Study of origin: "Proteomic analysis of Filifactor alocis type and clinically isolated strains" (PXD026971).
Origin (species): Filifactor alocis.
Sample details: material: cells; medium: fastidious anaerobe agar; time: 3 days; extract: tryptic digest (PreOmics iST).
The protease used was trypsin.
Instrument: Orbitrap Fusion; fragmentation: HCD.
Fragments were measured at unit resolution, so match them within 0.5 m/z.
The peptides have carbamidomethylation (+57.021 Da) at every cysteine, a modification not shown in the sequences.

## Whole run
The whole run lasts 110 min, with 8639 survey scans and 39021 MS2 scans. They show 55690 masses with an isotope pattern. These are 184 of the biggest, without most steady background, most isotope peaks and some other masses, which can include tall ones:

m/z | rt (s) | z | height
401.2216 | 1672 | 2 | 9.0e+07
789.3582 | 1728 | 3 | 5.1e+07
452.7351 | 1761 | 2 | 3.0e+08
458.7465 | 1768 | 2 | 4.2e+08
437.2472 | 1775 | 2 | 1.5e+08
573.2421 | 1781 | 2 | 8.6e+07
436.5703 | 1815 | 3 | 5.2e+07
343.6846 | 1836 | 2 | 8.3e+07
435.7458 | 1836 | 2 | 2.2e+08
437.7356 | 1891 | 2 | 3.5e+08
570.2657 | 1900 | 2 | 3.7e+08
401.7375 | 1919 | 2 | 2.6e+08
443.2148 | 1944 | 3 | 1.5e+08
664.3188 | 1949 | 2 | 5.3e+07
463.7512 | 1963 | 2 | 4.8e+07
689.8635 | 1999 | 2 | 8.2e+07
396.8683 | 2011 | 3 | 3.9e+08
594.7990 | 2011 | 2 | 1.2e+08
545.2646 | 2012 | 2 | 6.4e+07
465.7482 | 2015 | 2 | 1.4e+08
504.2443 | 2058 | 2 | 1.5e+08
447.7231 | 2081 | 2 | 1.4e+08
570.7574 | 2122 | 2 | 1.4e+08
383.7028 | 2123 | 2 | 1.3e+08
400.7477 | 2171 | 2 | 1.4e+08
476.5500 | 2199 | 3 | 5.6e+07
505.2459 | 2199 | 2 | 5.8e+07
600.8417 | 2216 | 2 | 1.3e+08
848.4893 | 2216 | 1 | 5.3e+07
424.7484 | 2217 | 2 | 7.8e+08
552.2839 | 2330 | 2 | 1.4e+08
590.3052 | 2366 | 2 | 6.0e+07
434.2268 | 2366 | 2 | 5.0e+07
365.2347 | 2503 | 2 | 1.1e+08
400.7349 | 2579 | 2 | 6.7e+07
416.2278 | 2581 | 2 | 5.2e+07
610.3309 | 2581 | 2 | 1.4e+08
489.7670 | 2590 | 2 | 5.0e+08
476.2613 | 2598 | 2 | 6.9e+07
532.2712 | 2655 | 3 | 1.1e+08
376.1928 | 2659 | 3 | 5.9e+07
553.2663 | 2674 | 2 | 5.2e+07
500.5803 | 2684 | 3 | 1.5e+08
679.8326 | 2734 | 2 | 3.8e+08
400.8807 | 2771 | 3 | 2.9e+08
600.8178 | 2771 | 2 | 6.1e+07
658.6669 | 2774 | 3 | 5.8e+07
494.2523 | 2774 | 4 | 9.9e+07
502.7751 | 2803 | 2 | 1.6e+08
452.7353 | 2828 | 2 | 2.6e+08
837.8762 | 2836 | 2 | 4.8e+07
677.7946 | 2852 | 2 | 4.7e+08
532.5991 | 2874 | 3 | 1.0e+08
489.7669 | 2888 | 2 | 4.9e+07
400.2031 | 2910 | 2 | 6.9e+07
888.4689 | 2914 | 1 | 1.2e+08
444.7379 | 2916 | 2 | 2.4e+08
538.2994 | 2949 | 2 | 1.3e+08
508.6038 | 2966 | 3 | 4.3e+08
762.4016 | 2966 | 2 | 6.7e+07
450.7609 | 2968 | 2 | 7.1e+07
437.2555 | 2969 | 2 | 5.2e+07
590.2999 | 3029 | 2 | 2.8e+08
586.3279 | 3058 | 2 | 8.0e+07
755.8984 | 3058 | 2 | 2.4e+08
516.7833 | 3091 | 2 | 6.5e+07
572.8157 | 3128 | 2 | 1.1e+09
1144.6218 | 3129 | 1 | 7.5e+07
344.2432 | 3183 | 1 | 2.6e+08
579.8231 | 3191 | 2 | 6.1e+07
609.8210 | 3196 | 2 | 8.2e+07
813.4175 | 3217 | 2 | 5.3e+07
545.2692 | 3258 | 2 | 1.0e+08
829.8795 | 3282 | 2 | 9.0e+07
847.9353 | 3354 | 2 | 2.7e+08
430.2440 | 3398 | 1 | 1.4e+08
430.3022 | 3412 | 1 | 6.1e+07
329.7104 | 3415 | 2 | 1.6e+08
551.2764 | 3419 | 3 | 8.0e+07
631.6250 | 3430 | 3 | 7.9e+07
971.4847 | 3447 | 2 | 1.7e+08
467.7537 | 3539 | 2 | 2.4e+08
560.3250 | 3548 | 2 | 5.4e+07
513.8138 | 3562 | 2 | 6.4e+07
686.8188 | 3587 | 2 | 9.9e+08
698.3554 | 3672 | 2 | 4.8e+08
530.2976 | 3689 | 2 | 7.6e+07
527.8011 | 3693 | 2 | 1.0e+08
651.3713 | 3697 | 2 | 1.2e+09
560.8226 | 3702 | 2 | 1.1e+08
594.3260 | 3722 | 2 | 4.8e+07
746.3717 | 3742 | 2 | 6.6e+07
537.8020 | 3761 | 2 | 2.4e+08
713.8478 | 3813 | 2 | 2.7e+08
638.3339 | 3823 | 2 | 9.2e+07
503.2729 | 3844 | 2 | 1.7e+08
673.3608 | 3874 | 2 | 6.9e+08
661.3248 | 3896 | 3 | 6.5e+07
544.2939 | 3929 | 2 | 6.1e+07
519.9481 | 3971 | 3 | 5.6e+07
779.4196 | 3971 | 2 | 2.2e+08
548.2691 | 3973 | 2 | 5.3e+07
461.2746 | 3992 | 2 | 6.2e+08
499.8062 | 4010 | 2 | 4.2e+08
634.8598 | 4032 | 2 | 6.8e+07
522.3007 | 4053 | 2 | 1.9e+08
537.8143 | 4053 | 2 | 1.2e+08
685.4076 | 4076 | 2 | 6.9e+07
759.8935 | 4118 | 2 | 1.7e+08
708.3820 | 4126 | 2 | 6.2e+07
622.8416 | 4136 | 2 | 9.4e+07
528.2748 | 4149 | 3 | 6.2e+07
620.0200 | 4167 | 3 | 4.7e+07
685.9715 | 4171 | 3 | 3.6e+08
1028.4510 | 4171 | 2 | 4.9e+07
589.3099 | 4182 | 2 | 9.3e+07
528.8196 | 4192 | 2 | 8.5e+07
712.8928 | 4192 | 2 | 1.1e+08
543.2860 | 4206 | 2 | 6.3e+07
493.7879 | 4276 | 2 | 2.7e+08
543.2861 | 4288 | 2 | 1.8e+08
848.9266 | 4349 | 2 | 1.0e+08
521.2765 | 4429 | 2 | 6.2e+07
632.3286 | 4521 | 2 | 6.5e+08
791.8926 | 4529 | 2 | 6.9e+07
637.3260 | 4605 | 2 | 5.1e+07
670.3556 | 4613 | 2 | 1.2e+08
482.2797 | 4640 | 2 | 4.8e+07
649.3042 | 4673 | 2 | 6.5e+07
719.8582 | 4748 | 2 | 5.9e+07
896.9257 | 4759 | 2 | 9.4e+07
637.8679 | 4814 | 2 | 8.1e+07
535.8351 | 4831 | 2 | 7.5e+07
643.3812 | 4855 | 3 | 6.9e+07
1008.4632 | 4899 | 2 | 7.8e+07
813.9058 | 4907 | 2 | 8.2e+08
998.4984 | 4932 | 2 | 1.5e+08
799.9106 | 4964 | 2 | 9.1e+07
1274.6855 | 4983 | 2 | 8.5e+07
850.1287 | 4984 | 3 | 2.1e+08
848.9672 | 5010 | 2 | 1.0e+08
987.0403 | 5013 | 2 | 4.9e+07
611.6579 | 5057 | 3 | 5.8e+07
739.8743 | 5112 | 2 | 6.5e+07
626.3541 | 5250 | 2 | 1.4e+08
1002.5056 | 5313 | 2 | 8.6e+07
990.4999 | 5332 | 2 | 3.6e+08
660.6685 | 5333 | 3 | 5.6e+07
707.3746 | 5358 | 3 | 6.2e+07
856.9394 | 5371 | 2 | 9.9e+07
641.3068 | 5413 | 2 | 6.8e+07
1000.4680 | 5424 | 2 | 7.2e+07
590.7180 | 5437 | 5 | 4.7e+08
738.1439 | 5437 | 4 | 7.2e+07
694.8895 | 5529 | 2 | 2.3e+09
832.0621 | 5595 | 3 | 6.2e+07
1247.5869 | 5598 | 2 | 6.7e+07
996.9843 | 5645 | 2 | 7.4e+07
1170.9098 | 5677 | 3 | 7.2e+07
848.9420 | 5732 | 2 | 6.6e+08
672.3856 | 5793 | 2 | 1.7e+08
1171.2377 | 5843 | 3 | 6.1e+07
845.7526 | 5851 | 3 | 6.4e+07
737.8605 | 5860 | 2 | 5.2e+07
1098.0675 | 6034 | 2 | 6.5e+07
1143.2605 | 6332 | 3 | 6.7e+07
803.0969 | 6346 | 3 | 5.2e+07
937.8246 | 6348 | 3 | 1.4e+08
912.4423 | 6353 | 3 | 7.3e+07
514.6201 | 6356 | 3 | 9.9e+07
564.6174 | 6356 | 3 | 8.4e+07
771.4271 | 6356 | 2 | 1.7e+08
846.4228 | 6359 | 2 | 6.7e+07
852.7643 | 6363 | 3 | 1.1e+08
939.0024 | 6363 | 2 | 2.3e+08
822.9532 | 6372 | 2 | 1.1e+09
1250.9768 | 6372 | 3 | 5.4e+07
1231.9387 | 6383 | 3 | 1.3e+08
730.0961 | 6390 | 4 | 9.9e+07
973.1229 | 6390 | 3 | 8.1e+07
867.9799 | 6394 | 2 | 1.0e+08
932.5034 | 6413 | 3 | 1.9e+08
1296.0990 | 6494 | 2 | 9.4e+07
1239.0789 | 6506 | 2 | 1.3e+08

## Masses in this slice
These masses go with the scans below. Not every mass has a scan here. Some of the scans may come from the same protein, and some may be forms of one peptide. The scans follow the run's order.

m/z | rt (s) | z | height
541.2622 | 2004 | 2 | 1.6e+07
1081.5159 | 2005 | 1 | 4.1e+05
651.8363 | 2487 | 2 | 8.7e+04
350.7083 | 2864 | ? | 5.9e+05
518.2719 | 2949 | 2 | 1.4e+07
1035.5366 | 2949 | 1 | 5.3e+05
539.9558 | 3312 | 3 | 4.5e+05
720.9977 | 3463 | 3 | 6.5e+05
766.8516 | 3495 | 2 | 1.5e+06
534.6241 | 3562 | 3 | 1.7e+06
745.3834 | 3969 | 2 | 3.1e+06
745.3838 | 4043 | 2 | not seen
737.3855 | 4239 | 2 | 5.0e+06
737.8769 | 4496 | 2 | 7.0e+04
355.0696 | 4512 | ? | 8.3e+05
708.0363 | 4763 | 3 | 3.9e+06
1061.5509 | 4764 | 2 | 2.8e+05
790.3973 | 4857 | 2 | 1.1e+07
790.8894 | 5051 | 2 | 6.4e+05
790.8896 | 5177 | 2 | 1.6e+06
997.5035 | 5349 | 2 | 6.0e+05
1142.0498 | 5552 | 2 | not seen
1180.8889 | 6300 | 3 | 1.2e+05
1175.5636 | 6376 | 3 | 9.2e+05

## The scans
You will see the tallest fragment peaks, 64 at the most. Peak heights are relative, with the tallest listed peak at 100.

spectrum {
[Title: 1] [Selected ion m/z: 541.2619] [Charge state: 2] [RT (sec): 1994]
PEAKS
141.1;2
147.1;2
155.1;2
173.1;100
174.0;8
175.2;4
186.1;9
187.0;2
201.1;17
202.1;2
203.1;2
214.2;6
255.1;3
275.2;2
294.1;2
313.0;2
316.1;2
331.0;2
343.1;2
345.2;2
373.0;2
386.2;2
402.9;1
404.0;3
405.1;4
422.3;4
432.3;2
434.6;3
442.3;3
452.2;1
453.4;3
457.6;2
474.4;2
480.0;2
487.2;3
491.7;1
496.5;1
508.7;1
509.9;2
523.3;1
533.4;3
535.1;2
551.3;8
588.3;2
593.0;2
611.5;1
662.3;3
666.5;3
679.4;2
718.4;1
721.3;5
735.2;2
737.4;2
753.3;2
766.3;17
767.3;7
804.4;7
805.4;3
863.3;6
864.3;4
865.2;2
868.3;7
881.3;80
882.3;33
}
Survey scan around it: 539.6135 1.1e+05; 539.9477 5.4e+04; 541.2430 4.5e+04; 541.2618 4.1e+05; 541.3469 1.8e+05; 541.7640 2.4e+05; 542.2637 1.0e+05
Top candidate: SIDSQEQFK
Chance of being right: 0.99
Peak assignments: {"y1": 147.1, "y2": 294.1, "y3": 422.3, "y4": 551.3, "y5": 679.4, "y6": 766.3, "y7": 881.3, "b2": 201.1, "b3": 316.1, "y5-NH3": 662.3, "y7-H2O": 863.3, "a2": 173.1, "y6 M+1": 767.3, "y7-H2O M+1": 864.3, "y7 M+1": 882.3}

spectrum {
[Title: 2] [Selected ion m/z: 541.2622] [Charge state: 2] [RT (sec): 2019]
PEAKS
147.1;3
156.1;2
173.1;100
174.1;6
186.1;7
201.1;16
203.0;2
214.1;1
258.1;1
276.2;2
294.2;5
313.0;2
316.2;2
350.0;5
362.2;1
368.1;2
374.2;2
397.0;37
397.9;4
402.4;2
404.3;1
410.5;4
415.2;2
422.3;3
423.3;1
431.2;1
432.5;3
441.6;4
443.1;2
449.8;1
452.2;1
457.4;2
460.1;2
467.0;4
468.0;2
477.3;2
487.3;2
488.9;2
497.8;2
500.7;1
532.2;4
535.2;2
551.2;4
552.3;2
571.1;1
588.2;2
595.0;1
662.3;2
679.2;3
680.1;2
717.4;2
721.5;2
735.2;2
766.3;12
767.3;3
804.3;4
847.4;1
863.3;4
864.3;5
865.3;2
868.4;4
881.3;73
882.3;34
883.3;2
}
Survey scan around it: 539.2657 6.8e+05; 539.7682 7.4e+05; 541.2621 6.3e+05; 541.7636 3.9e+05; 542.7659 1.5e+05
The same precursor as scan 1 and at about the same time. Recurring here: that scan's b2, y1, y2, y3, y4, y5, y6 and y7.
Top candidate: SIDSQEQFK
Chance of being right: 0.99
Peak assignments: {"y1": 147.1, "y2": 294.2, "y3": 422.3, "y4": 551.2, "y5": 679.2, "y6": 766.3, "y7": 881.3, "y8++": 497.8, "b2": 201.1, "y5-NH3": 662.3, "y7-H2O": 863.3, "y7-NH3": 864.3, "a2": 173.1, "prec-H2O++": 532.2, "y4 M+1": 552.3, "y5 M+1": 680.1, "y6 M+1": 767.3, "y7-NH3 M+1": 865.3, "y7 M+1": 882.3}

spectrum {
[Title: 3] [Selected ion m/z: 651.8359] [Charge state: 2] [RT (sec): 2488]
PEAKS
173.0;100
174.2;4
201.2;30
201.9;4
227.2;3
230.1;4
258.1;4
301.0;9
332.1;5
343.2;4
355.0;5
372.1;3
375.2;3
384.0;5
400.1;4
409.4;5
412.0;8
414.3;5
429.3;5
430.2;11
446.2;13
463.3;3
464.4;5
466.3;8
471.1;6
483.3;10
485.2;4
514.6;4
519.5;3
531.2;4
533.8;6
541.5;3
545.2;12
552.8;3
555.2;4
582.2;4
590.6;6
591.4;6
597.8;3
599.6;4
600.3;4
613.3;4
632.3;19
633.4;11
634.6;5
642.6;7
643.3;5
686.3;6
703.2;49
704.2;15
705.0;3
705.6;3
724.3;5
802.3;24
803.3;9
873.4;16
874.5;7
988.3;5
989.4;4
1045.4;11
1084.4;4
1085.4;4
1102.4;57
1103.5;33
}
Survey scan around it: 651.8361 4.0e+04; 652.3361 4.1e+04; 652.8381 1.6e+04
Top candidate: SIGGDAVASVNGQK
Chance of being right: 0.99
Peak assignments: {"y3": 332.1, "y4": 446.2, "y5": 545.2, "y6": 632.3, "y7": 703.2, "y8": 802.3, "y9": 873.4, "y10": 988.3, "y11": 1045.4, "y12": 1102.4, "b2": 201.2, "b5": 430.2, "b7": 600.3, "y7-NH3": 686.3, "y12-H2O": 1084.4, "b5-H2O": 412.0, "b6-H2O": 483.3, "b7-H2O": 582.2, "a2": 173.0, "a3": 230.1, "y7 M+1": 704.2, "y8 M+1": 803.3, "y9 M+1": 874.5, "y10 M+1": 989.4, "y12 M+1": 1103.5}

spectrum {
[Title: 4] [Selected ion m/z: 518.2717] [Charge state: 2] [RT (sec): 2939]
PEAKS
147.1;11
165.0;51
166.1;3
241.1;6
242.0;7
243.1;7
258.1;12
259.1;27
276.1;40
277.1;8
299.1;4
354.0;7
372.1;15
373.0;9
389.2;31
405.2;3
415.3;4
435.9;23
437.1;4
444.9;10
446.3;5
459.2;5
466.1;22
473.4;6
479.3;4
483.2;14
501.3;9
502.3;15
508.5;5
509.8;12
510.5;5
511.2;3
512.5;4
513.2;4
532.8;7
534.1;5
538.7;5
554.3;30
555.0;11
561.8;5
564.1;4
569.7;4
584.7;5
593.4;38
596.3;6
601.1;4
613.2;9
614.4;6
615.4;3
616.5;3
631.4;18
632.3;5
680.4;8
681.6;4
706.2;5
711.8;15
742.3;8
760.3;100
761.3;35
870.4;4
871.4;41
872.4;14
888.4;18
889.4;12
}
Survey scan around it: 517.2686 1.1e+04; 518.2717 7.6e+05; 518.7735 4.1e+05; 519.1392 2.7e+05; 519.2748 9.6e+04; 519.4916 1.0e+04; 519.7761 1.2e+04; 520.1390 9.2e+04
Top candidate: FQEEILEK
Chance of being right: 0.99
Peak assignments: {"y1": 147.1, "y3": 389.2, "y4": 502.3, "y5": 631.4, "y6": 760.3, "y7": 888.4, "y7++": 444.9, "b3": 405.2, "b4": 534.1, "y3-NH3": 372.1, "y5-H2O": 613.2, "y7-H2O": 870.4, "y7-H2O++": 435.9, "b2-H2O or y2-H2O": 258.1, "b2-NH3 or y2-NH3": 259.1, "y2 or b2": 276.1, "b7-H2O or y7-NH3": 871.4, "y5 M+1": 632.3, "y6 M+1": 761.3}

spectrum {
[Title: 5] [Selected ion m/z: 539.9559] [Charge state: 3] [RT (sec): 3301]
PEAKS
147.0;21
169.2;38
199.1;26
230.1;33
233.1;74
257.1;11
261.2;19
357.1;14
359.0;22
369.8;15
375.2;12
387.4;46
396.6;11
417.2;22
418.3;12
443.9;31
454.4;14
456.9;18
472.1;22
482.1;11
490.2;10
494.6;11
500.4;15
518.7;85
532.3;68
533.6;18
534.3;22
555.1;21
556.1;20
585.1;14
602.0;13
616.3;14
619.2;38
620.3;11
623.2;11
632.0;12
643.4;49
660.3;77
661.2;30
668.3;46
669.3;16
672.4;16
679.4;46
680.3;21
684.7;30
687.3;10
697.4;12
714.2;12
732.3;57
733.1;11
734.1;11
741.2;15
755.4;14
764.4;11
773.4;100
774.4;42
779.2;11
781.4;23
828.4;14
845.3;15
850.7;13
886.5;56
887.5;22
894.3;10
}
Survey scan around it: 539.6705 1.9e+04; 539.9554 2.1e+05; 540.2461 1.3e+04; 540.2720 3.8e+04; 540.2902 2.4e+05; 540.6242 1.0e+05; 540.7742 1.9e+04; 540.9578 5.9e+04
Top candidate: M[+15.9949]INDEIILQDAAKK
Chance of being right: 0.99
Peak assignments: {"y1": 147.0, "y4": 417.2, "y5": 532.3, "y6": 660.3, "y7": 773.4, "y7++": 387.4, "y8": 886.5, "y8++": 443.9, "y9++": 500.4, "y12++": 679.4, "b2": 261.2, "b3": 375.2, "b4": 490.2, "b5": 619.2, "b6": 732.3, "b7": 845.3, "b12++": 672.4, "b4-H2O": 472.1, "b6-H2O": 714.2, "a2": 233.1, "b5 M+1": 620.3, "y6 M+1": 661.2, "b6 M+1": 733.1, "y7 M+1": 774.4, "y8 M+1": 887.5}

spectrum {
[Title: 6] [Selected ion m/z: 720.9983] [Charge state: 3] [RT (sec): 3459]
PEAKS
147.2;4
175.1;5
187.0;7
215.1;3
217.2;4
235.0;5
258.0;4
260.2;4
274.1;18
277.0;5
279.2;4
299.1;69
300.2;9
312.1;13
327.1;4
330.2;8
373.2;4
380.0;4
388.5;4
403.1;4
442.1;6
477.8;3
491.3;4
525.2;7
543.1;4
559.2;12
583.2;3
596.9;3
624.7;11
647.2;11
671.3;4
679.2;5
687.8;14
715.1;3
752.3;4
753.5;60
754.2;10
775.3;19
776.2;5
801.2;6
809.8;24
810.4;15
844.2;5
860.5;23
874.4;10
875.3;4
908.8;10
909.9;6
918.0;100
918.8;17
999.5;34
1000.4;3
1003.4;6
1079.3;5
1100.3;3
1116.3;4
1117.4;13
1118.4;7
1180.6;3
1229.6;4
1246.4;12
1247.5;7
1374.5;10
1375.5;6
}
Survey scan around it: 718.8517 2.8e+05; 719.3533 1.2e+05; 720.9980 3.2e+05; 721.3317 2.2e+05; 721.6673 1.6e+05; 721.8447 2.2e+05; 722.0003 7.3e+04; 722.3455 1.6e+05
Top candidate: YYDTLMQENEVKEDEVR
Chance of being right: 0.99
Peak assignments: {"y1": 175.1, "y2": 274.1, "y3": 403.1, "y5": 647.2, "y6": 775.3, "y7": 874.4, "y8": 1003.4, "y9": 1117.4, "y9++": 559.2, "y10": 1246.4, "y11": 1374.5, "y11++": 687.8, "y12++": 753.5, "y13++": 809.8, "y14++": 860.5, "y15++": 918.0, "y16++": 999.5, "b2": 327.1, "b3": 442.1, "b4": 543.1, "y15-H2O++": 908.8, "a2": 299.1, "y6 M+1": 776.2, "y7 M+1": 875.3, "y9 M+1": 1118.4, "y10 M+1": 1247.5, "y11 M+1": 1375.5}

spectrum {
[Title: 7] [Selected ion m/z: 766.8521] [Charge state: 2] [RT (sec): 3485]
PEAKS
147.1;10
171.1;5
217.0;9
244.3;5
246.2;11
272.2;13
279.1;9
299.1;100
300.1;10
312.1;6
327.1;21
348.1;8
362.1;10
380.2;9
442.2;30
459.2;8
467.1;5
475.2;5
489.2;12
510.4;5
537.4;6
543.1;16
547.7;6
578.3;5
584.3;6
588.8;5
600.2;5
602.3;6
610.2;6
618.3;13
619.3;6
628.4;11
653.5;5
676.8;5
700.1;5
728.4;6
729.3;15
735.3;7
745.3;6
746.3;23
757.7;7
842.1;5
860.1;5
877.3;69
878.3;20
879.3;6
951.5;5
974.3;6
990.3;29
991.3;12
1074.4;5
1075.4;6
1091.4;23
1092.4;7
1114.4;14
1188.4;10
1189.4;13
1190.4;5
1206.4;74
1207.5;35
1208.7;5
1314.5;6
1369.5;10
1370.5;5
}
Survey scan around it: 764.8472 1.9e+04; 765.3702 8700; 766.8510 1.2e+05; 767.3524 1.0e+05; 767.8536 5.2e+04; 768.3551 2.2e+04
Relative to scan 6, this peptide measures about 628.28 Da lighter. The peaks in common include that scan's b2, b3 and b4. Moved by the same mass: that scan's y6 to 147.1 (y1 here), y7 to 246.2 (y2 here), y9 to 489.2 (y4 here), y10 to 618.3 (y5 here), y11 to 746.3 (y6 here).
Top candidate: YYDTLMQENEVK
Chance of being right: 0.99
Peak assignments: {"y1": 147.1, "y2": 246.2, "y4": 489.2, "y5": 618.3, "y6": 746.3, "y7": 877.3, "y8": 990.3, "y9": 1091.4, "y10": 1206.4, "b2": 327.1, "b3": 442.2, "b4": 543.1, "y5-H2O": 600.2, "y6-H2O": 728.4, "y6-NH3": 729.3, "y9-NH3": 1074.4, "y10-H2O": 1188.4, "y10-NH3": 1189.4, "a2": 299.1, "y11 or b11-NH3": 1369.5, "prec-H2O++": 757.7, "y5 M+1": 619.3, "y7 M+1": 878.3, "y8 M+1": 991.3, "y9 M+1": 1092.4, "y10-NH3 M+1": 1190.4, "y10 M+1": 1207.5}

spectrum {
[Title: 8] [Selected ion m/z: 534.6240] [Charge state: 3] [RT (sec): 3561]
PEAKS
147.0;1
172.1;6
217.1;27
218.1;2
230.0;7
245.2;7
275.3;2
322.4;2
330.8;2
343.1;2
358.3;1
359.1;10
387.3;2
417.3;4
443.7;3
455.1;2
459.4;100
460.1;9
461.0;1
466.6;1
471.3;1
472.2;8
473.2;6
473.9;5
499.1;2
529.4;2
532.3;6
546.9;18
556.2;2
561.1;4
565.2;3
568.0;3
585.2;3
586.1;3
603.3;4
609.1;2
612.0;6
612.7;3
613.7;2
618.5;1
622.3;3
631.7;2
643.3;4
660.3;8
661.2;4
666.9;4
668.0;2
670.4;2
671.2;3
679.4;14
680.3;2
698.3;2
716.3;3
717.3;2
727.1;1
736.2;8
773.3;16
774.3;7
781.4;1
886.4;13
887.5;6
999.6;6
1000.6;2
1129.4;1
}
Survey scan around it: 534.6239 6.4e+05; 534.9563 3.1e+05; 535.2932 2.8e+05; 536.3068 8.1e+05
Relative to scan 5, the neutral mass is about 16.00 Da lighter. Shared peaks include that scan's y4, y5, y6, y7, y7++, y8, y8++ and y12++. Moved by the same mass: that scan's b2 to 245.2, b3 to 359.1, b5 to 603.3, b6 to 716.3.
Top candidate: MINDEIILQDAAKK
Chance of being right: 0.99
Peak assignments: {"y4": 417.3, "y5": 532.3, "y6": 660.3, "y7": 773.3, "y7++": 387.3, "y8": 886.4, "y8++": 443.7, "y9": 999.6, "y11++": 622.3, "y12++": 679.4, "y13++": 736.2, "b2": 245.2, "b3": 359.1, "b5": 603.3, "b6": 716.3, "y6-NH3": 643.3, "b5-H2O": 585.2, "a2": 217.1, "y6 M+1": 661.2, "b6 M+1": 717.3, "y7 M+1": 774.3, "y8 M+1": 887.5, "y9 M+1": 1000.6}

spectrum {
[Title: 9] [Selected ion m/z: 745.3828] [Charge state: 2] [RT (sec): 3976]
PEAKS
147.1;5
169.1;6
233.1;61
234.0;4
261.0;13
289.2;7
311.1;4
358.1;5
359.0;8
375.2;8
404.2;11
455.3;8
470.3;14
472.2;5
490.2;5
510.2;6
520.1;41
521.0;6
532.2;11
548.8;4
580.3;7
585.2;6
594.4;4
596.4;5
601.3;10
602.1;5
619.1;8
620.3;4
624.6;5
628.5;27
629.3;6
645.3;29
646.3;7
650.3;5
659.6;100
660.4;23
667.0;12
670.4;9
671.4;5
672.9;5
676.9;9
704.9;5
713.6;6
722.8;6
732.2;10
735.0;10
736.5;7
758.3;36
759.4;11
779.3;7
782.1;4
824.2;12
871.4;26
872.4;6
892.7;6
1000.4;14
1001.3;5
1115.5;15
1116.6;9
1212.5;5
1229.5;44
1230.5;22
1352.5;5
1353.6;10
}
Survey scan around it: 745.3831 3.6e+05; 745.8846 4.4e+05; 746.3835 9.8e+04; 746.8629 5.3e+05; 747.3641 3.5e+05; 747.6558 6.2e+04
Against scan 5, this peptide measures about 128.09 Da lighter. The peaks in common include scan 5's b2, b3, b4, b5, b6 and y1. Moved by the same mass: that scan's y4 to 289.2 (y3 here), y5 to 404.2 (y4 here), y6 to 532.2 (y5 here), y7 to 645.3 (y6 here), y8 to 758.3 (y7 here).
Top candidate: M[+15.9949]INDEIILQDAAK
Chance of being right: 0.99
Peak assignments: {"y1": 147.1, "y3": 289.2, "y4": 404.2, "y5": 532.2, "y6": 645.3, "y7": 758.3, "y8": 871.4, "y9": 1000.4, "y10": 1115.5, "y11": 1229.5, "b2": 261.0, "b3": 375.2, "b4": 490.2, "b5": 619.1, "b6": 732.2, "y11-NH3": 1212.5, "b3-NH3": 358.1, "b4-H2O": 472.2, "b5-H2O": 601.3, "a2": 233.1, "prec-H2O++": 736.5, "y6 M+1": 646.3, "y7 M+1": 759.4, "y8 M+1": 872.4, "y9 M+1": 1001.3, "y10 M+1": 1116.6, "y11 M+1": 1230.5}

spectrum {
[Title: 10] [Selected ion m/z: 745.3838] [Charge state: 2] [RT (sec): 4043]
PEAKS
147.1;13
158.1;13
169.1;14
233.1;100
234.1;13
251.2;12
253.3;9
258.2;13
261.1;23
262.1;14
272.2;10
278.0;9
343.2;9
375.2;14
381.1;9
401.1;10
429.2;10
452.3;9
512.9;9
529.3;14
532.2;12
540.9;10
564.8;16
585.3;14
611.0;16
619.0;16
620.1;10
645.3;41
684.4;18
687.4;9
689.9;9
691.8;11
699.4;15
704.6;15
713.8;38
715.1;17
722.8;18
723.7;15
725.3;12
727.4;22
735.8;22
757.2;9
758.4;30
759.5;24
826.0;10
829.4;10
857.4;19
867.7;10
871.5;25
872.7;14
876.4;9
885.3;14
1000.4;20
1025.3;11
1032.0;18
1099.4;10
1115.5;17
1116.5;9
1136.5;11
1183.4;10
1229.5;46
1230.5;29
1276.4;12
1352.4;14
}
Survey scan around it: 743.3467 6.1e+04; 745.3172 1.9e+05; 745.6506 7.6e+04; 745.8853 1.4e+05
Same precursor as scan 9. The peaks in common include scan 9's y1, y5, y6, y7, y8, y9, y10 and y11.
Top candidate: M[+15.9949]INDEIILQDAAK
Chance of being right: 0.99
Peak assignments: {"y1": 147.1, "y5": 532.2, "y6": 645.3, "y7": 758.4, "y8": 871.5, "y9": 1000.4, "y10": 1115.5, "y11": 1229.5, "b2": 261.1, "b3": 375.2, "b5": 619.0, "b6-NH3": 715.1, "a2": 233.1, "y10 M+1": 1116.5, "y11 M+1": 1230.5}

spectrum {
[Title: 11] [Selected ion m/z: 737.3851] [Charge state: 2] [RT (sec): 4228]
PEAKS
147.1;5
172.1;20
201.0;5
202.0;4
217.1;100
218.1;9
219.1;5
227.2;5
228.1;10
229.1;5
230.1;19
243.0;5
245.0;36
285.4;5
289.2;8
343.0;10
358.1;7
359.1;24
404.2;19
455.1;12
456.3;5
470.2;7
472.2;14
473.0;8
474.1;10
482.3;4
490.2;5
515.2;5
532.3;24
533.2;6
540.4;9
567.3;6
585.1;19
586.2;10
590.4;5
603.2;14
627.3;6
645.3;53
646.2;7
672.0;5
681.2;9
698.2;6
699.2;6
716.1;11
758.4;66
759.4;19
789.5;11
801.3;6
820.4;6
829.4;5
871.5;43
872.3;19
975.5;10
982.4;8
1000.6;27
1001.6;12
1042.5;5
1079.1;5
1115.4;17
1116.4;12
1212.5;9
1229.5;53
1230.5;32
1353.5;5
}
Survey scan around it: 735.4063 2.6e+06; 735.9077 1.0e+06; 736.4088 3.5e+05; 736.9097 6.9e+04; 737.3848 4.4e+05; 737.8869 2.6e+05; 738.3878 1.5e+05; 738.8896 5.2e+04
Compared with scan 9, the neutral mass is about 16.00 Da lighter. Shared peaks include scan 9's y4, y5, y6, y7, y8, y9, y10 and y11. Moved by the same mass: that scan's b2 to 245.0, b3 to 359.1, b4 to 474.1, b5 to 603.2.
Top candidate: MINDEIILQDAAK
Chance of being right: 0.99
Peak assignments: {"y1": 147.1, "y2": 218.1, "y3": 289.2, "y4": 404.2, "y5": 532.3, "y6": 645.3, "y7": 758.4, "y8": 871.5, "y9": 1000.6, "y10": 1115.4, "y11": 1229.5, "y12++": 672.0, "b2": 245.0, "b3": 359.1, "b4": 474.1, "b5": 603.2, "b7": 829.4, "y2-NH3": 201.0, "y5-NH3": 515.2, "y6-H2O": 627.3, "y9-H2O": 982.4, "y11-NH3": 1212.5, "b2-H2O": 227.2, "b5-H2O": 585.1, "b6-H2O": 698.2, "b6-NH3": 699.2, "a2": 217.1, "a7": 801.3, "a9": 1042.5, "y5 M+1": 533.2, "y6 M+1": 646.2, "y7 M+1": 759.4, "y8 M+1": 872.3, "y9 M+1": 1001.6, "y10 M+1": 1116.4, "y11 M+1": 1230.5}

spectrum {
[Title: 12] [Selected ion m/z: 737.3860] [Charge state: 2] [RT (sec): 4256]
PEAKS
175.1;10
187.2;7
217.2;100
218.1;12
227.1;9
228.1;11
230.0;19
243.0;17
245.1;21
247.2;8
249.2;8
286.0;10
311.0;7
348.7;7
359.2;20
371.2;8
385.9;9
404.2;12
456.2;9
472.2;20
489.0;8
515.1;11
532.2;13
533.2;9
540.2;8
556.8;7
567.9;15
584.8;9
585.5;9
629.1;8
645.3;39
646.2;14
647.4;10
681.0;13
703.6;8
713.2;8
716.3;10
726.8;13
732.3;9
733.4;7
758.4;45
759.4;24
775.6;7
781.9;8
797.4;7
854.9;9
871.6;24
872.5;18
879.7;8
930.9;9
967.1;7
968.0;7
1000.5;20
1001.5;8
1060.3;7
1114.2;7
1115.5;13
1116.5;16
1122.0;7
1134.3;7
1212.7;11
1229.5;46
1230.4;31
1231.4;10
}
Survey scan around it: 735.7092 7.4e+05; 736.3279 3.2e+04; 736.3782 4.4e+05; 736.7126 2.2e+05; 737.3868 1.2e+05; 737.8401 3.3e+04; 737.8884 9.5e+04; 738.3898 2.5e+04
The same precursor as scan 11 and at about the same time. Shared peaks include that scan's y4, y5, y6, y7, y8, y9, y10 and y11.
Top candidate: MINDEIILQDAAK
Chance of being right: 0.99
Peak assignments: {"y2": 218.1, "y4": 404.2, "y5": 532.2, "y6": 645.3, "y7": 758.4, "y8": 871.6, "y9": 1000.5, "y10": 1115.5, "y11": 1229.5, "b2": 245.1, "b3": 359.2, "b6": 716.3, "y5-NH3": 515.1, "b2-H2O": 227.1, "b4-H2O": 456.2, "a2": 217.2, "y6 M+1": 646.2, "y7 M+1": 759.4, "y9 M+1": 1001.5, "y11 M+1": 1230.4}

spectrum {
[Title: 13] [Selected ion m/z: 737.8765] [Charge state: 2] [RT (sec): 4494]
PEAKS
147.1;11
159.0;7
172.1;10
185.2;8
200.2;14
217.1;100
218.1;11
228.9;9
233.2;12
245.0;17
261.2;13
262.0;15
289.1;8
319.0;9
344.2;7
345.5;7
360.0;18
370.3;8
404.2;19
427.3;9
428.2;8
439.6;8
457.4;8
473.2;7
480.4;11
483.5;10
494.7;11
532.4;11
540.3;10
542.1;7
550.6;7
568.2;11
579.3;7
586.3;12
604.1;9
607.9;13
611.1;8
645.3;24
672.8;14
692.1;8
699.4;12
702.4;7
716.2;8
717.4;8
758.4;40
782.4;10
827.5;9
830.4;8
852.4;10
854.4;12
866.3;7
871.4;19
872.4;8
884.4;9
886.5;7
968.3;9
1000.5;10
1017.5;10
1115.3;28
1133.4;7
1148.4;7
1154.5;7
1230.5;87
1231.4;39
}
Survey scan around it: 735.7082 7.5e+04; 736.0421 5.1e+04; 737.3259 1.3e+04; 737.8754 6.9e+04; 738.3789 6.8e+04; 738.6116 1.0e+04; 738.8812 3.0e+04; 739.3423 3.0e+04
Relative to scan 12, the neutral mass is about 0.98 Da heavier. Shared peaks include scan 12's b2, y4, y5, y6, y7, y8, y9 and y10.
Top candidate: MIN[+0.9840]DEIILQDAAK
Chance of being right: 0.99
Peak assignments: {"y1": 147.1, "y3": 289.1, "y4": 404.2, "y5": 532.4, "y6": 645.3, "y7": 758.4, "y8": 871.4, "y9": 1000.5, "y10": 1115.3, "y11": 1230.5, "b2": 245.0, "b3": 360.0, "b5": 604.1, "b6": 717.4, "b7": 830.4, "y2-H2O": 200.2, "y8-NH3": 854.4, "b5-H2O": 586.3, "a2": 217.1, "y8 M+1": 872.4, "y11 M+1": 1231.4}

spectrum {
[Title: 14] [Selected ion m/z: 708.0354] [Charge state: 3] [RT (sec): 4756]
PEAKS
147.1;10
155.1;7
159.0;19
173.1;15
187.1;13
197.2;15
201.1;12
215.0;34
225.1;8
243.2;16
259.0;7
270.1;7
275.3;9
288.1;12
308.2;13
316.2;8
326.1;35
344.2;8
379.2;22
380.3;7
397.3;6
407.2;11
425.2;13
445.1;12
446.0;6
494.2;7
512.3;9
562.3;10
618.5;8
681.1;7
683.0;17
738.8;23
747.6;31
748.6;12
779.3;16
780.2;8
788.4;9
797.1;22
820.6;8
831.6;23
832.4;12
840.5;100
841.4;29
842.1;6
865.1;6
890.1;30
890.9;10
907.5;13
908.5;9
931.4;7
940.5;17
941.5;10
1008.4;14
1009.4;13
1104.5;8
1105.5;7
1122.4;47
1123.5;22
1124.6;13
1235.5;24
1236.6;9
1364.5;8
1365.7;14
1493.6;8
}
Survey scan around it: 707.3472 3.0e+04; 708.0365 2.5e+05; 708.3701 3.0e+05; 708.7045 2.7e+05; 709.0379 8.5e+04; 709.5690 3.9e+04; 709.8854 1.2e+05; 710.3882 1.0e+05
Top candidate: ELTVSVEEINTQFDELKK
Chance of being right: 0.99
Peak assignments: {"y1": 147.1, "y2": 275.3, "y4++": 259.0, "y6": 779.3, "y7": 907.5, "y8": 1008.4, "y9": 1122.4, "y9++": 562.3, "y10": 1235.5, "y10++": 618.5, "y11": 1364.5, "y11++": 683.0, "y12": 1493.6, "y12++": 747.6, "y13++": 797.1, "y14++": 840.5, "y15++": 890.1, "y16++": 940.5, "b2": 243.2, "b3": 344.2, "y9-H2O": 1104.5, "y16-H2O++": 931.4, "b2-H2O": 225.1, "b3-H2O": 326.1, "b4-H2O": 425.2, "a2": 215.0, "a3": 316.2, "y6 M+1": 780.2, "y7 M+1": 908.5, "y9 M+1": 1123.5, "y10 M+1": 1236.6}

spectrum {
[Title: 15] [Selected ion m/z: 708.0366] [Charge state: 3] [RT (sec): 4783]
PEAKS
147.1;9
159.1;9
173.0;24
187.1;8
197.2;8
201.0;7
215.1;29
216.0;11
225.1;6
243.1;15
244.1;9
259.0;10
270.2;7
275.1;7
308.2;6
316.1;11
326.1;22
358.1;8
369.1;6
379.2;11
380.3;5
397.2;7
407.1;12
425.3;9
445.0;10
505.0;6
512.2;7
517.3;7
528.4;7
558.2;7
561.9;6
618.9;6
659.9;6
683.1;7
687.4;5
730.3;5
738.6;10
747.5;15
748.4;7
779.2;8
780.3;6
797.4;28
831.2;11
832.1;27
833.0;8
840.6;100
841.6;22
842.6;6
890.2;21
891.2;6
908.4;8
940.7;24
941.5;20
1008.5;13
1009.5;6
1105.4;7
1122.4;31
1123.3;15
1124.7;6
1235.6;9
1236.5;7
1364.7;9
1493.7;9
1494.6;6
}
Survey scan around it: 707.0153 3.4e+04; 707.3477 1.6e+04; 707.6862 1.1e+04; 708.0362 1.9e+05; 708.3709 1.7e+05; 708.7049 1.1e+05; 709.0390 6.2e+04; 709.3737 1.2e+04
Same precursor as scan 14 and at about the same time. Shared peaks include that scan's y10, y11, y11++, y12, y12++, y14++, y15++ and y16++.
Top candidate: ELTVSVEEINTQFDELKK
Chance of being right: 0.99
Peak assignments: {"y1": 147.1, "y2": 275.1, "y4": 517.3, "y4++": 259.0, "y6": 779.2, "y8": 1008.5, "y8++": 505.0, "y9": 1122.4, "y9++": 561.9, "y10": 1235.6, "y11": 1364.7, "y11++": 683.1, "y12": 1493.7, "y12++": 747.5, "y14++": 840.6, "y15++": 890.2, "y16++": 940.7, "b2": 243.1, "y12-H2O++": 738.6, "b2-H2O": 225.1, "b3-H2O": 326.1, "b4-H2O": 425.3, "b5-H2O": 512.2, "a2": 215.1, "a3": 316.1, "y8 M+1": 1009.5, "y9 M+1": 1123.3, "y10 M+1": 1236.5, "y12 M+1": 1494.6}

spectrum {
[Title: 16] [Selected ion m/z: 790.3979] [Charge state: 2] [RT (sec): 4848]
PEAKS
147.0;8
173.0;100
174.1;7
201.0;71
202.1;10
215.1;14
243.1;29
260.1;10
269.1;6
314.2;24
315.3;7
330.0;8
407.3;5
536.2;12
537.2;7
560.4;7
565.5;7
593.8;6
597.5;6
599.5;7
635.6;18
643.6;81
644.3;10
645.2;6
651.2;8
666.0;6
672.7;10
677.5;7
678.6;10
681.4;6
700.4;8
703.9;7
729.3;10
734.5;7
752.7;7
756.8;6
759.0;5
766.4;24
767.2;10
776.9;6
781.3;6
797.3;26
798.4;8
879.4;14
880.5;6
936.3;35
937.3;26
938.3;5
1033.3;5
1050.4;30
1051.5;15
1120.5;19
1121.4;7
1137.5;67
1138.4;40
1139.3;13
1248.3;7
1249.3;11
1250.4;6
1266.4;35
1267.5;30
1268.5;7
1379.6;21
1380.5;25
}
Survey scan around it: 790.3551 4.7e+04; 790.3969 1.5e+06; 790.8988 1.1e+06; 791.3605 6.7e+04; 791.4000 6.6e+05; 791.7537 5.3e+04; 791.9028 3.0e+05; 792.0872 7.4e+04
Top candidate: SILESNGIDDEFLK
Chance of being right: 0.99
Peak assignments: {"y1": 147.0, "y2": 260.1, "y3": 407.3, "y4": 536.2, "y5": 651.2, "y6": 766.4, "y7": 879.4, "y8": 936.3, "y9": 1050.4, "y10": 1137.5, "y11": 1266.4, "y12": 1379.6, "b2": 201.0, "b3": 314.2, "b6": 644.3, "y2-NH3": 243.1, "y9-NH3": 1033.3, "y10-NH3": 1120.5, "b8-NH3": 797.3, "a2": 173.0, "prec-H2O++": 781.3, "b8-NH3 M+1": 798.4, "y7 M+1": 880.5, "y8 M+1": 937.3, "y9 M+1": 1051.5, "y10-NH3 M+1": 1121.4, "y10 M+1": 1138.4, "y11 M+1": 1267.5}

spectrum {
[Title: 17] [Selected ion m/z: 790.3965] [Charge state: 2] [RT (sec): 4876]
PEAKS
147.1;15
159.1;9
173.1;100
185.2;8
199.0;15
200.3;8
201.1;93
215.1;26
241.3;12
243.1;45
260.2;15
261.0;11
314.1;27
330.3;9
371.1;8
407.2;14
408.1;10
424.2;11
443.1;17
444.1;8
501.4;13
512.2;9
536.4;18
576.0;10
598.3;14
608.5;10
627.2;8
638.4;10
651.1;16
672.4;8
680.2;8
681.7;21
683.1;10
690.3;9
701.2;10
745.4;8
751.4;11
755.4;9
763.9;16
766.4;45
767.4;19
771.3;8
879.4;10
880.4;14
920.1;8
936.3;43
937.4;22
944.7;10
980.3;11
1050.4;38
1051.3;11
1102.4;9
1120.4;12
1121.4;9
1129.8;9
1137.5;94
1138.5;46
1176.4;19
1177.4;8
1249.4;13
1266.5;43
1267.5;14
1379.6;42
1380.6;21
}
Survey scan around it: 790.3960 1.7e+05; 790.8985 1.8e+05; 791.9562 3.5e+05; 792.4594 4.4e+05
Same precursor as scan 16 and at about the same time. Recurring here: that scan's y4, y6, y7, y8, y9, y10, y11 and y12.
Top candidate: SILESNGIDDEFLK
Chance of being right: 0.99
Peak assignments: {"y1": 147.1, "y2": 260.2, "y3": 407.2, "y4": 536.4, "y6": 766.4, "y7": 879.4, "y8": 936.3, "y9": 1050.4, "y10": 1137.5, "y11": 1266.5, "y12": 1379.6, "y12++": 690.3, "b2": 201.1, "b3": 314.1, "b4": 443.1, "b7": 701.2, "y2-NH3": 243.1, "b5-H2O": 512.2, "b6-NH3": 627.2, "a2": 173.1, "y6 M+1": 767.4, "y8 M+1": 937.4, "y9 M+1": 1051.3, "y10 M+1": 1138.5, "y11 M+1": 1267.5, "y12 M+1": 1380.6}

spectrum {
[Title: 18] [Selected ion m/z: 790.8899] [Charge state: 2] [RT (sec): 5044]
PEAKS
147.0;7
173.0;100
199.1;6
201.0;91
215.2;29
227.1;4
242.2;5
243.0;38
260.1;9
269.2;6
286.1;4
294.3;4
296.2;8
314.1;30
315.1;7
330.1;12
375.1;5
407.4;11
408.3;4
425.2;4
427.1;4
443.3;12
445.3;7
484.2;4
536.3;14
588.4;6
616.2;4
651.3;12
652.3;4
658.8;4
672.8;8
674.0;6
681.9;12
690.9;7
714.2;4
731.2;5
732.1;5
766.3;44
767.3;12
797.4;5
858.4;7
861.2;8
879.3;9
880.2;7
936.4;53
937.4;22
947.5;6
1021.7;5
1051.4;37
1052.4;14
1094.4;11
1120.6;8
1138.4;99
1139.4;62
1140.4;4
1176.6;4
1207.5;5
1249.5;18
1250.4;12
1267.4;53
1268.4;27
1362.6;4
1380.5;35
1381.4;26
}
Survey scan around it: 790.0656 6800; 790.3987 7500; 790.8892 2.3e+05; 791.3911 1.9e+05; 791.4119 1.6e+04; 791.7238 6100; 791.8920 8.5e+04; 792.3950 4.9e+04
Compared with scan 16, this peptide measures about 0.98 Da heavier. Recurring here: that scan's b3, y1, y2, y4, y5, y6, y7 and y8.
Top candidate: SILESN[+0.9840]GIDDEFLK
Chance of being right: 0.98
Peak assignments: {"y1": 147.0, "y2": 260.1, "y4": 536.3, "y5": 651.3, "y6": 766.3, "y7": 879.3, "y8": 936.4, "y9": 1051.4, "y10": 1138.4, "y11": 1267.4, "y12": 1380.5, "y12++": 690.9, "b2": 201.0, "b3": 314.1, "b4": 443.3, "y2-H2O": 242.2, "y11-H2O": 1249.5, "y12-H2O": 1362.6, "y12-H2O++": 681.9, "b3-H2O": 296.2, "b4-H2O": 425.2, "b8-H2O": 797.4, "a2": 173.0, "a3": 286.1, "y5 M+1": 652.3, "y6 M+1": 767.3, "y8 M+1": 937.4, "y9 M+1": 1052.4, "y10 M+1": 1139.4, "y11 M+1": 1268.4, "y12 M+1": 1381.4}

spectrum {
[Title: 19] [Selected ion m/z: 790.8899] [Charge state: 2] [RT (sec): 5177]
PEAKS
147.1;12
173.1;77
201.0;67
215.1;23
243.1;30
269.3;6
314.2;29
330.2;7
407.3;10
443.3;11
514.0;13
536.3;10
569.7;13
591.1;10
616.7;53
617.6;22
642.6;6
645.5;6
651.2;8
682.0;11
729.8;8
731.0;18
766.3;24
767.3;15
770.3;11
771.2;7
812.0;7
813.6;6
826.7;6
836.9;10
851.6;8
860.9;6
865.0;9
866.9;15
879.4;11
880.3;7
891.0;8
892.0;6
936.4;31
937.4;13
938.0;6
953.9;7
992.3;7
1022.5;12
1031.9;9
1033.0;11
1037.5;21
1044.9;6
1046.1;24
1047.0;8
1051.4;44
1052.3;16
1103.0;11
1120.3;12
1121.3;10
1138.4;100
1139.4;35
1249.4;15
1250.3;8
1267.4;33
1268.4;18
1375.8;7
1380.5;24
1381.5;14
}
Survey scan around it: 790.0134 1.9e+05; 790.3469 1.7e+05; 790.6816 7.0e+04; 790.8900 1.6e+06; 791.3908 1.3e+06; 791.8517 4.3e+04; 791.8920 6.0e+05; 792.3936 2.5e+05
The same precursor as scan 18, but 2 min later. Recurring here: that scan's y5, y6, y7, y8, y9, y10, y11 and y12.
Top candidate: SILESN[+0.9840]GIDDEFLK
Chance of being right: 0.95
Peak assignments: {"y1": 147.1, "y3": 407.3, "y4": 536.3, "y5": 651.2, "y6": 766.3, "y7": 879.4, "y8": 936.4, "y9": 1051.4, "y10": 1138.4, "y10++": 569.7, "y11": 1267.4, "y12": 1380.5, "b2": 201.0, "b3": 314.2, "b4": 443.3, "y2-NH3": 243.1, "a2": 173.1, "y6 M+1": 767.3, "y7 M+1": 880.3, "y8 M+1": 937.4, "y9 M+1": 1052.3, "y10 M+1": 1139.4, "y11 M+1": 1268.4, "y12 M+1": 1381.5}

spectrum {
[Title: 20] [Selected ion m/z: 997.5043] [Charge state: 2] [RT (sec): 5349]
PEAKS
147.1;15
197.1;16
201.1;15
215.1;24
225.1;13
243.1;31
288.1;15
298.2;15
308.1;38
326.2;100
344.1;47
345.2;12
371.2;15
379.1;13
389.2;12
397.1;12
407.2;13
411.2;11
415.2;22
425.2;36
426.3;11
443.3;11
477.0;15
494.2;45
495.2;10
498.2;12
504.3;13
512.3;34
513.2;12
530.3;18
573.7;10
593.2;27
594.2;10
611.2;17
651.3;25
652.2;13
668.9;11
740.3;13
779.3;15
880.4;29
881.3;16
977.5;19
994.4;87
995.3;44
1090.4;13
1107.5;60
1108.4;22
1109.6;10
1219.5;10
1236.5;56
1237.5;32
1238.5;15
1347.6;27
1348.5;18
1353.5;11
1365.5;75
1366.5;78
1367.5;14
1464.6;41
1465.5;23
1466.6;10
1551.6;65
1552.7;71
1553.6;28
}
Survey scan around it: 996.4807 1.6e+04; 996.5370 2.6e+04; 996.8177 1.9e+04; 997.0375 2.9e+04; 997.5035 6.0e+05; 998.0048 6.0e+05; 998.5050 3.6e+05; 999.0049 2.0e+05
Relative to scan 14, this peptide measures about 128.09 Da lighter. Shared peaks include that scan's b2, b3 and y1. Shifted by that mass, divided by the ion's charge: that scan's y6 to 651.3 (y5 here), y7 to 779.3 (y6 here), y8 to 880.4 (y7 here), y9 to 994.4 (y8 here), y9++ to 498.2 (y8++ here).
Top candidate: ELTVSVEEINTQFDELK
Chance of being right: 0.99
Peak assignments: {"y1": 147.1, "y3": 389.2, "y4": 504.3, "y5": 651.3, "y6": 779.3, "y7": 880.4, "y8": 994.4, "y8++": 498.2, "y9": 1107.5, "y10": 1236.5, "y11": 1365.5, "y12": 1464.6, "y13": 1551.6, "b2": 243.1, "b3": 344.1, "b5": 530.3, "y9-NH3": 1090.4, "y10-NH3": 1219.5, "y11-H2O": 1347.6, "b2-H2O": 225.1, "b3-H2O": 326.2, "b4-H2O": 425.2, "b6-H2O": 611.2, "b7-H2O": 740.3, "a2": 215.1, "a4": 415.2, "b4-H2O M+1": 426.3, "y5 M+1": 652.2, "y7 M+1": 881.3, "y8 M+1": 995.3, "y9 M+1": 1108.4, "y10 M+1": 1237.5, "y11-H2O M+1": 1348.5, "y11 M+1": 1366.5, "y12 M+1": 1465.5, "y13 M+1": 1552.7}

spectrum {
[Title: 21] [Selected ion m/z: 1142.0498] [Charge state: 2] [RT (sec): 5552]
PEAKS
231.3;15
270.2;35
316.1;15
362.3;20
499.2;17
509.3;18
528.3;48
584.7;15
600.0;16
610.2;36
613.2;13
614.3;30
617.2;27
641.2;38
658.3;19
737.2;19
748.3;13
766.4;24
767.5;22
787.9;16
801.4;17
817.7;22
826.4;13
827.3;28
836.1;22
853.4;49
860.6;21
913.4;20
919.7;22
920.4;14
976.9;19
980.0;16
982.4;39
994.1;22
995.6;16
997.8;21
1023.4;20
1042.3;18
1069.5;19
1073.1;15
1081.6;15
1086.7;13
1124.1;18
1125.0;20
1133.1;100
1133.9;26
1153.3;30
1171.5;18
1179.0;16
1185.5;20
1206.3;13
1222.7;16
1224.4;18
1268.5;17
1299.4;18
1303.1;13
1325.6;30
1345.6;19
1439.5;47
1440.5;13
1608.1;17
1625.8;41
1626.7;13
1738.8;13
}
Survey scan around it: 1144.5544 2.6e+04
Top candidate: QFGPDIWNTEIESGVTFSQK
Chance of being right: 0.99
Peak assignments: {"y3": 362.3, "y4": 509.3, "y5": 610.2, "y7": 766.4, "y8": 853.4, "y9": 982.4, "y11": 1224.4, "y12": 1325.6, "y13": 1439.5, "y14": 1625.8, "y15": 1738.8, "b6": 658.3, "y7-H2O": 748.3, "y18-H2O++": 995.6, "b3-NH3": 316.1, "b5-NH3": 528.3, "b6-NH3": 641.2, "b7-H2O": 826.4, "b7-NH3": 827.3, "b10-NH3": 1171.5, "prec-H2O++": 1133.1, "y13 M+1": 1440.5, "y14 M+1": 1626.7}

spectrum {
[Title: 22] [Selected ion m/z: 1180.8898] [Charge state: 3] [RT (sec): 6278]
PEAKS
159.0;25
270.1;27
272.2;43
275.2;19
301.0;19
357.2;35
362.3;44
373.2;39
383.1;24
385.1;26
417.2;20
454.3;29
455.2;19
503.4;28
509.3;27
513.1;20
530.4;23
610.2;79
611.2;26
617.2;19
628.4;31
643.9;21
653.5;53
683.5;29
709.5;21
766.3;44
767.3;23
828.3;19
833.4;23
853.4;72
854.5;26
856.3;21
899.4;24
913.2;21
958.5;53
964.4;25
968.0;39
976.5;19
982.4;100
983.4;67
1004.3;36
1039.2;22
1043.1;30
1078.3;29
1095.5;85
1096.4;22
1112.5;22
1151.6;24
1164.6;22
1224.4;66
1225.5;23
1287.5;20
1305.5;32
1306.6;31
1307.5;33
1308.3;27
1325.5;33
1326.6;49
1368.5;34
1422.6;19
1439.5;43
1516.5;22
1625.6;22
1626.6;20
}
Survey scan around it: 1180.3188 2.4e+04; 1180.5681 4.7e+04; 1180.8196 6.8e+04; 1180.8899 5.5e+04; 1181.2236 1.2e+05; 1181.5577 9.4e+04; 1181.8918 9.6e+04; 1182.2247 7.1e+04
Compared with scan 21, the neutral mass is about 1257.56 Da heavier. Recurring here: scan 21's y4, y5, y7, y8, y11, y12, y13 and y14.
Top candidate: TLGLYSPSYEM[+15.9949]QFGPDIWNTEIESGVTFSQK
Chance of being right: 0.99
Peak assignments: {"y2": 275.2, "y3": 362.3, "y4": 509.3, "y5": 610.2, "y7": 766.3, "y8": 853.4, "y10": 1095.5, "y11": 1224.4, "y12": 1325.5, "y13": 1439.5, "y14": 1625.6, "y18++": 1004.3, "b3": 272.2, "b4": 385.1, "b17++": 958.5, "y13-NH3": 1422.6, "b6-H2O": 617.2, "a4": 357.2, "b9-H2O or y9-H2O": 964.4, "y9 or b9": 982.4, "y19++ or y10-NH3": 1078.3, "b27++ or b13-NH3": 1516.5, "imm W": 159.0, "y5 M+1": 611.2, "y7 M+1": 767.3, "y8 M+1": 854.5, "y10 M+1": 1096.4, "y11 M+1": 1225.5, "y14 M+1": 1626.6}

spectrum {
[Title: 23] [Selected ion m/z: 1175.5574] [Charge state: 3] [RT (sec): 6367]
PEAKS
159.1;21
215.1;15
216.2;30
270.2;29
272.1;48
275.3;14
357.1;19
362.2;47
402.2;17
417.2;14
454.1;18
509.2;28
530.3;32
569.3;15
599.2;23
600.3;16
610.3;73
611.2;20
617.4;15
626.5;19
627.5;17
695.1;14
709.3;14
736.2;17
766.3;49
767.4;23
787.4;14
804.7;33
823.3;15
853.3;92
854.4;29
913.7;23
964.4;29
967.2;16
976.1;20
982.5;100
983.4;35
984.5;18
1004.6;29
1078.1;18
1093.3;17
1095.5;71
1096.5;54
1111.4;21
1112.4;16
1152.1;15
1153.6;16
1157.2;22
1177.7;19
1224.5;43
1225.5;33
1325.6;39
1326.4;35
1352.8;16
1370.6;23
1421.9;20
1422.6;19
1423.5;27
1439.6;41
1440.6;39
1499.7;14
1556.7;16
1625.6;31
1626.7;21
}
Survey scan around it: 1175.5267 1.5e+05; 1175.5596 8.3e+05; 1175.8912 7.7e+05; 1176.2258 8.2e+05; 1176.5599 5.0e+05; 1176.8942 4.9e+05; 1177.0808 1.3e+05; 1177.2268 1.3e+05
Compared with scan 22, the neutral mass is about 16.00 Da lighter. Recurring here: that scan's y5, y7, y8, y10, y11, y12, y13 and y18++.
Top candidate: TLGLYSPSYEMQFGPDIWNTEIESGVTFSQK
Chance of being right: 0.99
Peak assignments: {"y2": 275.3, "y3": 362.2, "y4": 509.2, "y5": 610.3, "y6": 709.3, "y7": 766.3, "y8": 853.3, "y10": 1095.5, "y11": 1224.5, "y12": 1325.6, "y13": 1439.6, "y17++": 976.1, "y18++": 1004.6, "y19++": 1078.1, "b2": 215.1, "b3": 272.1, "b10": 1111.4, "b12": 1370.6, "y13-NH3": 1422.6, "b14-H2O": 1556.7, "a4": 357.1, "y9-H2O or b9-H2O": 964.4, "y9 or b9": 982.5, "b13-H2O or b27-H2O++": 1499.7, "y14 or b29++": 1625.6, "imm W": 159.1, "y5 M+1": 611.2, "y7 M+1": 767.4, "y8 M+1": 854.4, "y10 M+1": 1096.5, "b10 M+1": 1112.4, "y11 M+1": 1225.5, "y12 M+1": 1326.4, "y13 M+1": 1440.6}

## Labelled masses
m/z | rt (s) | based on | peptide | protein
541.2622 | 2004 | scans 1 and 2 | SIDSQEQFK | PPIC-type PPIASE domain protein (D6GRR9)
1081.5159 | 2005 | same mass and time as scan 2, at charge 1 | SIDSQEQFK | PPIC-type PPIASE domain protein (D6GRR9)
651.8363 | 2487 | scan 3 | SIGGDAVASVNGQK | PPIC-type PPIASE domain protein (D6GRR9)
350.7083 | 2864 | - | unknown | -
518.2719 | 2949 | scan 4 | FQEEILEK | PPIC-type PPIASE domain protein (D6GRR9)
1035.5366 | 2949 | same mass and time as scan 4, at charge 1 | FQEEILEK | PPIC-type PPIASE domain protein (D6GRR9)
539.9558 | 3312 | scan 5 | M[+15.9949]INDEIILQDAAKK | PPIC-type PPIASE domain protein (D6GRR9)
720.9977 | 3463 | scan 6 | YYDTLMQENEVKEDEVR | PPIC-type PPIASE domain protein (D6GRR9)
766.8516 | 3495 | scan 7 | YYDTLMQENEVK | PPIC-type PPIASE domain protein (D6GRR9)
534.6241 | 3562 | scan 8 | MINDEIILQDAAKK | PPIC-type PPIASE domain protein (D6GRR9)
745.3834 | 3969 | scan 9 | M[+15.9949]INDEIILQDAAK | PPIC-type PPIASE domain protein (D6GRR9)
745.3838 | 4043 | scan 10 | M[+15.9949]INDEIILQDAAK | PPIC-type PPIASE domain protein (D6GRR9)
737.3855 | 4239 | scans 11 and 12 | MINDEIILQDAAK | PPIC-type PPIASE domain protein (D6GRR9)
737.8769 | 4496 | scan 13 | MIN[+0.9840]DEIILQDAAK | PPIC-type PPIASE domain protein (D6GRR9)
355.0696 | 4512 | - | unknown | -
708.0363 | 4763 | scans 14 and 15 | ELTVSVEEINTQFDELKK | PPIC-type PPIASE domain protein (D6GRR9)
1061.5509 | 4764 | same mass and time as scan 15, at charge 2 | ELTVSVEEINTQFDELKK | PPIC-type PPIASE domain protein (D6GRR9)
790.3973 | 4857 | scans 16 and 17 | SILESNGIDDEFLK | PPIC-type PPIASE domain protein (D6GRR9)
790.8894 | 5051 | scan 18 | SILESN[+0.9840]GIDDEFLK | PPIC-type PPIASE domain protein (D6GRR9)
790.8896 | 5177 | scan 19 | SILESN[+0.9840]GIDDEFLK | PPIC-type PPIASE domain protein (D6GRR9)
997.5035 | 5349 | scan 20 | ELTVSVEEINTQFDELK | PPIC-type PPIASE domain protein (D6GRR9)
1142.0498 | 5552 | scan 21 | QFGPDIWNTEIESGVTFSQK | PPIC-type PPIASE domain protein (D6GRR9)
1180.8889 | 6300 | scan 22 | TLGLYSPSYEM[+15.9949]QFGPDIWNTEIESGVTFSQK | PPIC-type PPIASE domain protein (D6GRR9)
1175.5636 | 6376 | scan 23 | TLGLYSPSYEMQFGPDIWNTEIESGVTFSQK | PPIC-type PPIASE domain protein (D6GRR9)

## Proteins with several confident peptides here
- Scans 1, 2, 3, 4, 5, 6, 7, 8, 9, 10, 11, 12, 13, 14, 15, 16, 17, 18, 19, 20, 21, 22 and 23: 12 peptides of PPIC-type PPIASE domain protein (HMPREF0389_00275, D6GRR9). These scans cover residues 22-35, 44-137 and 149-165 of its 365 residues.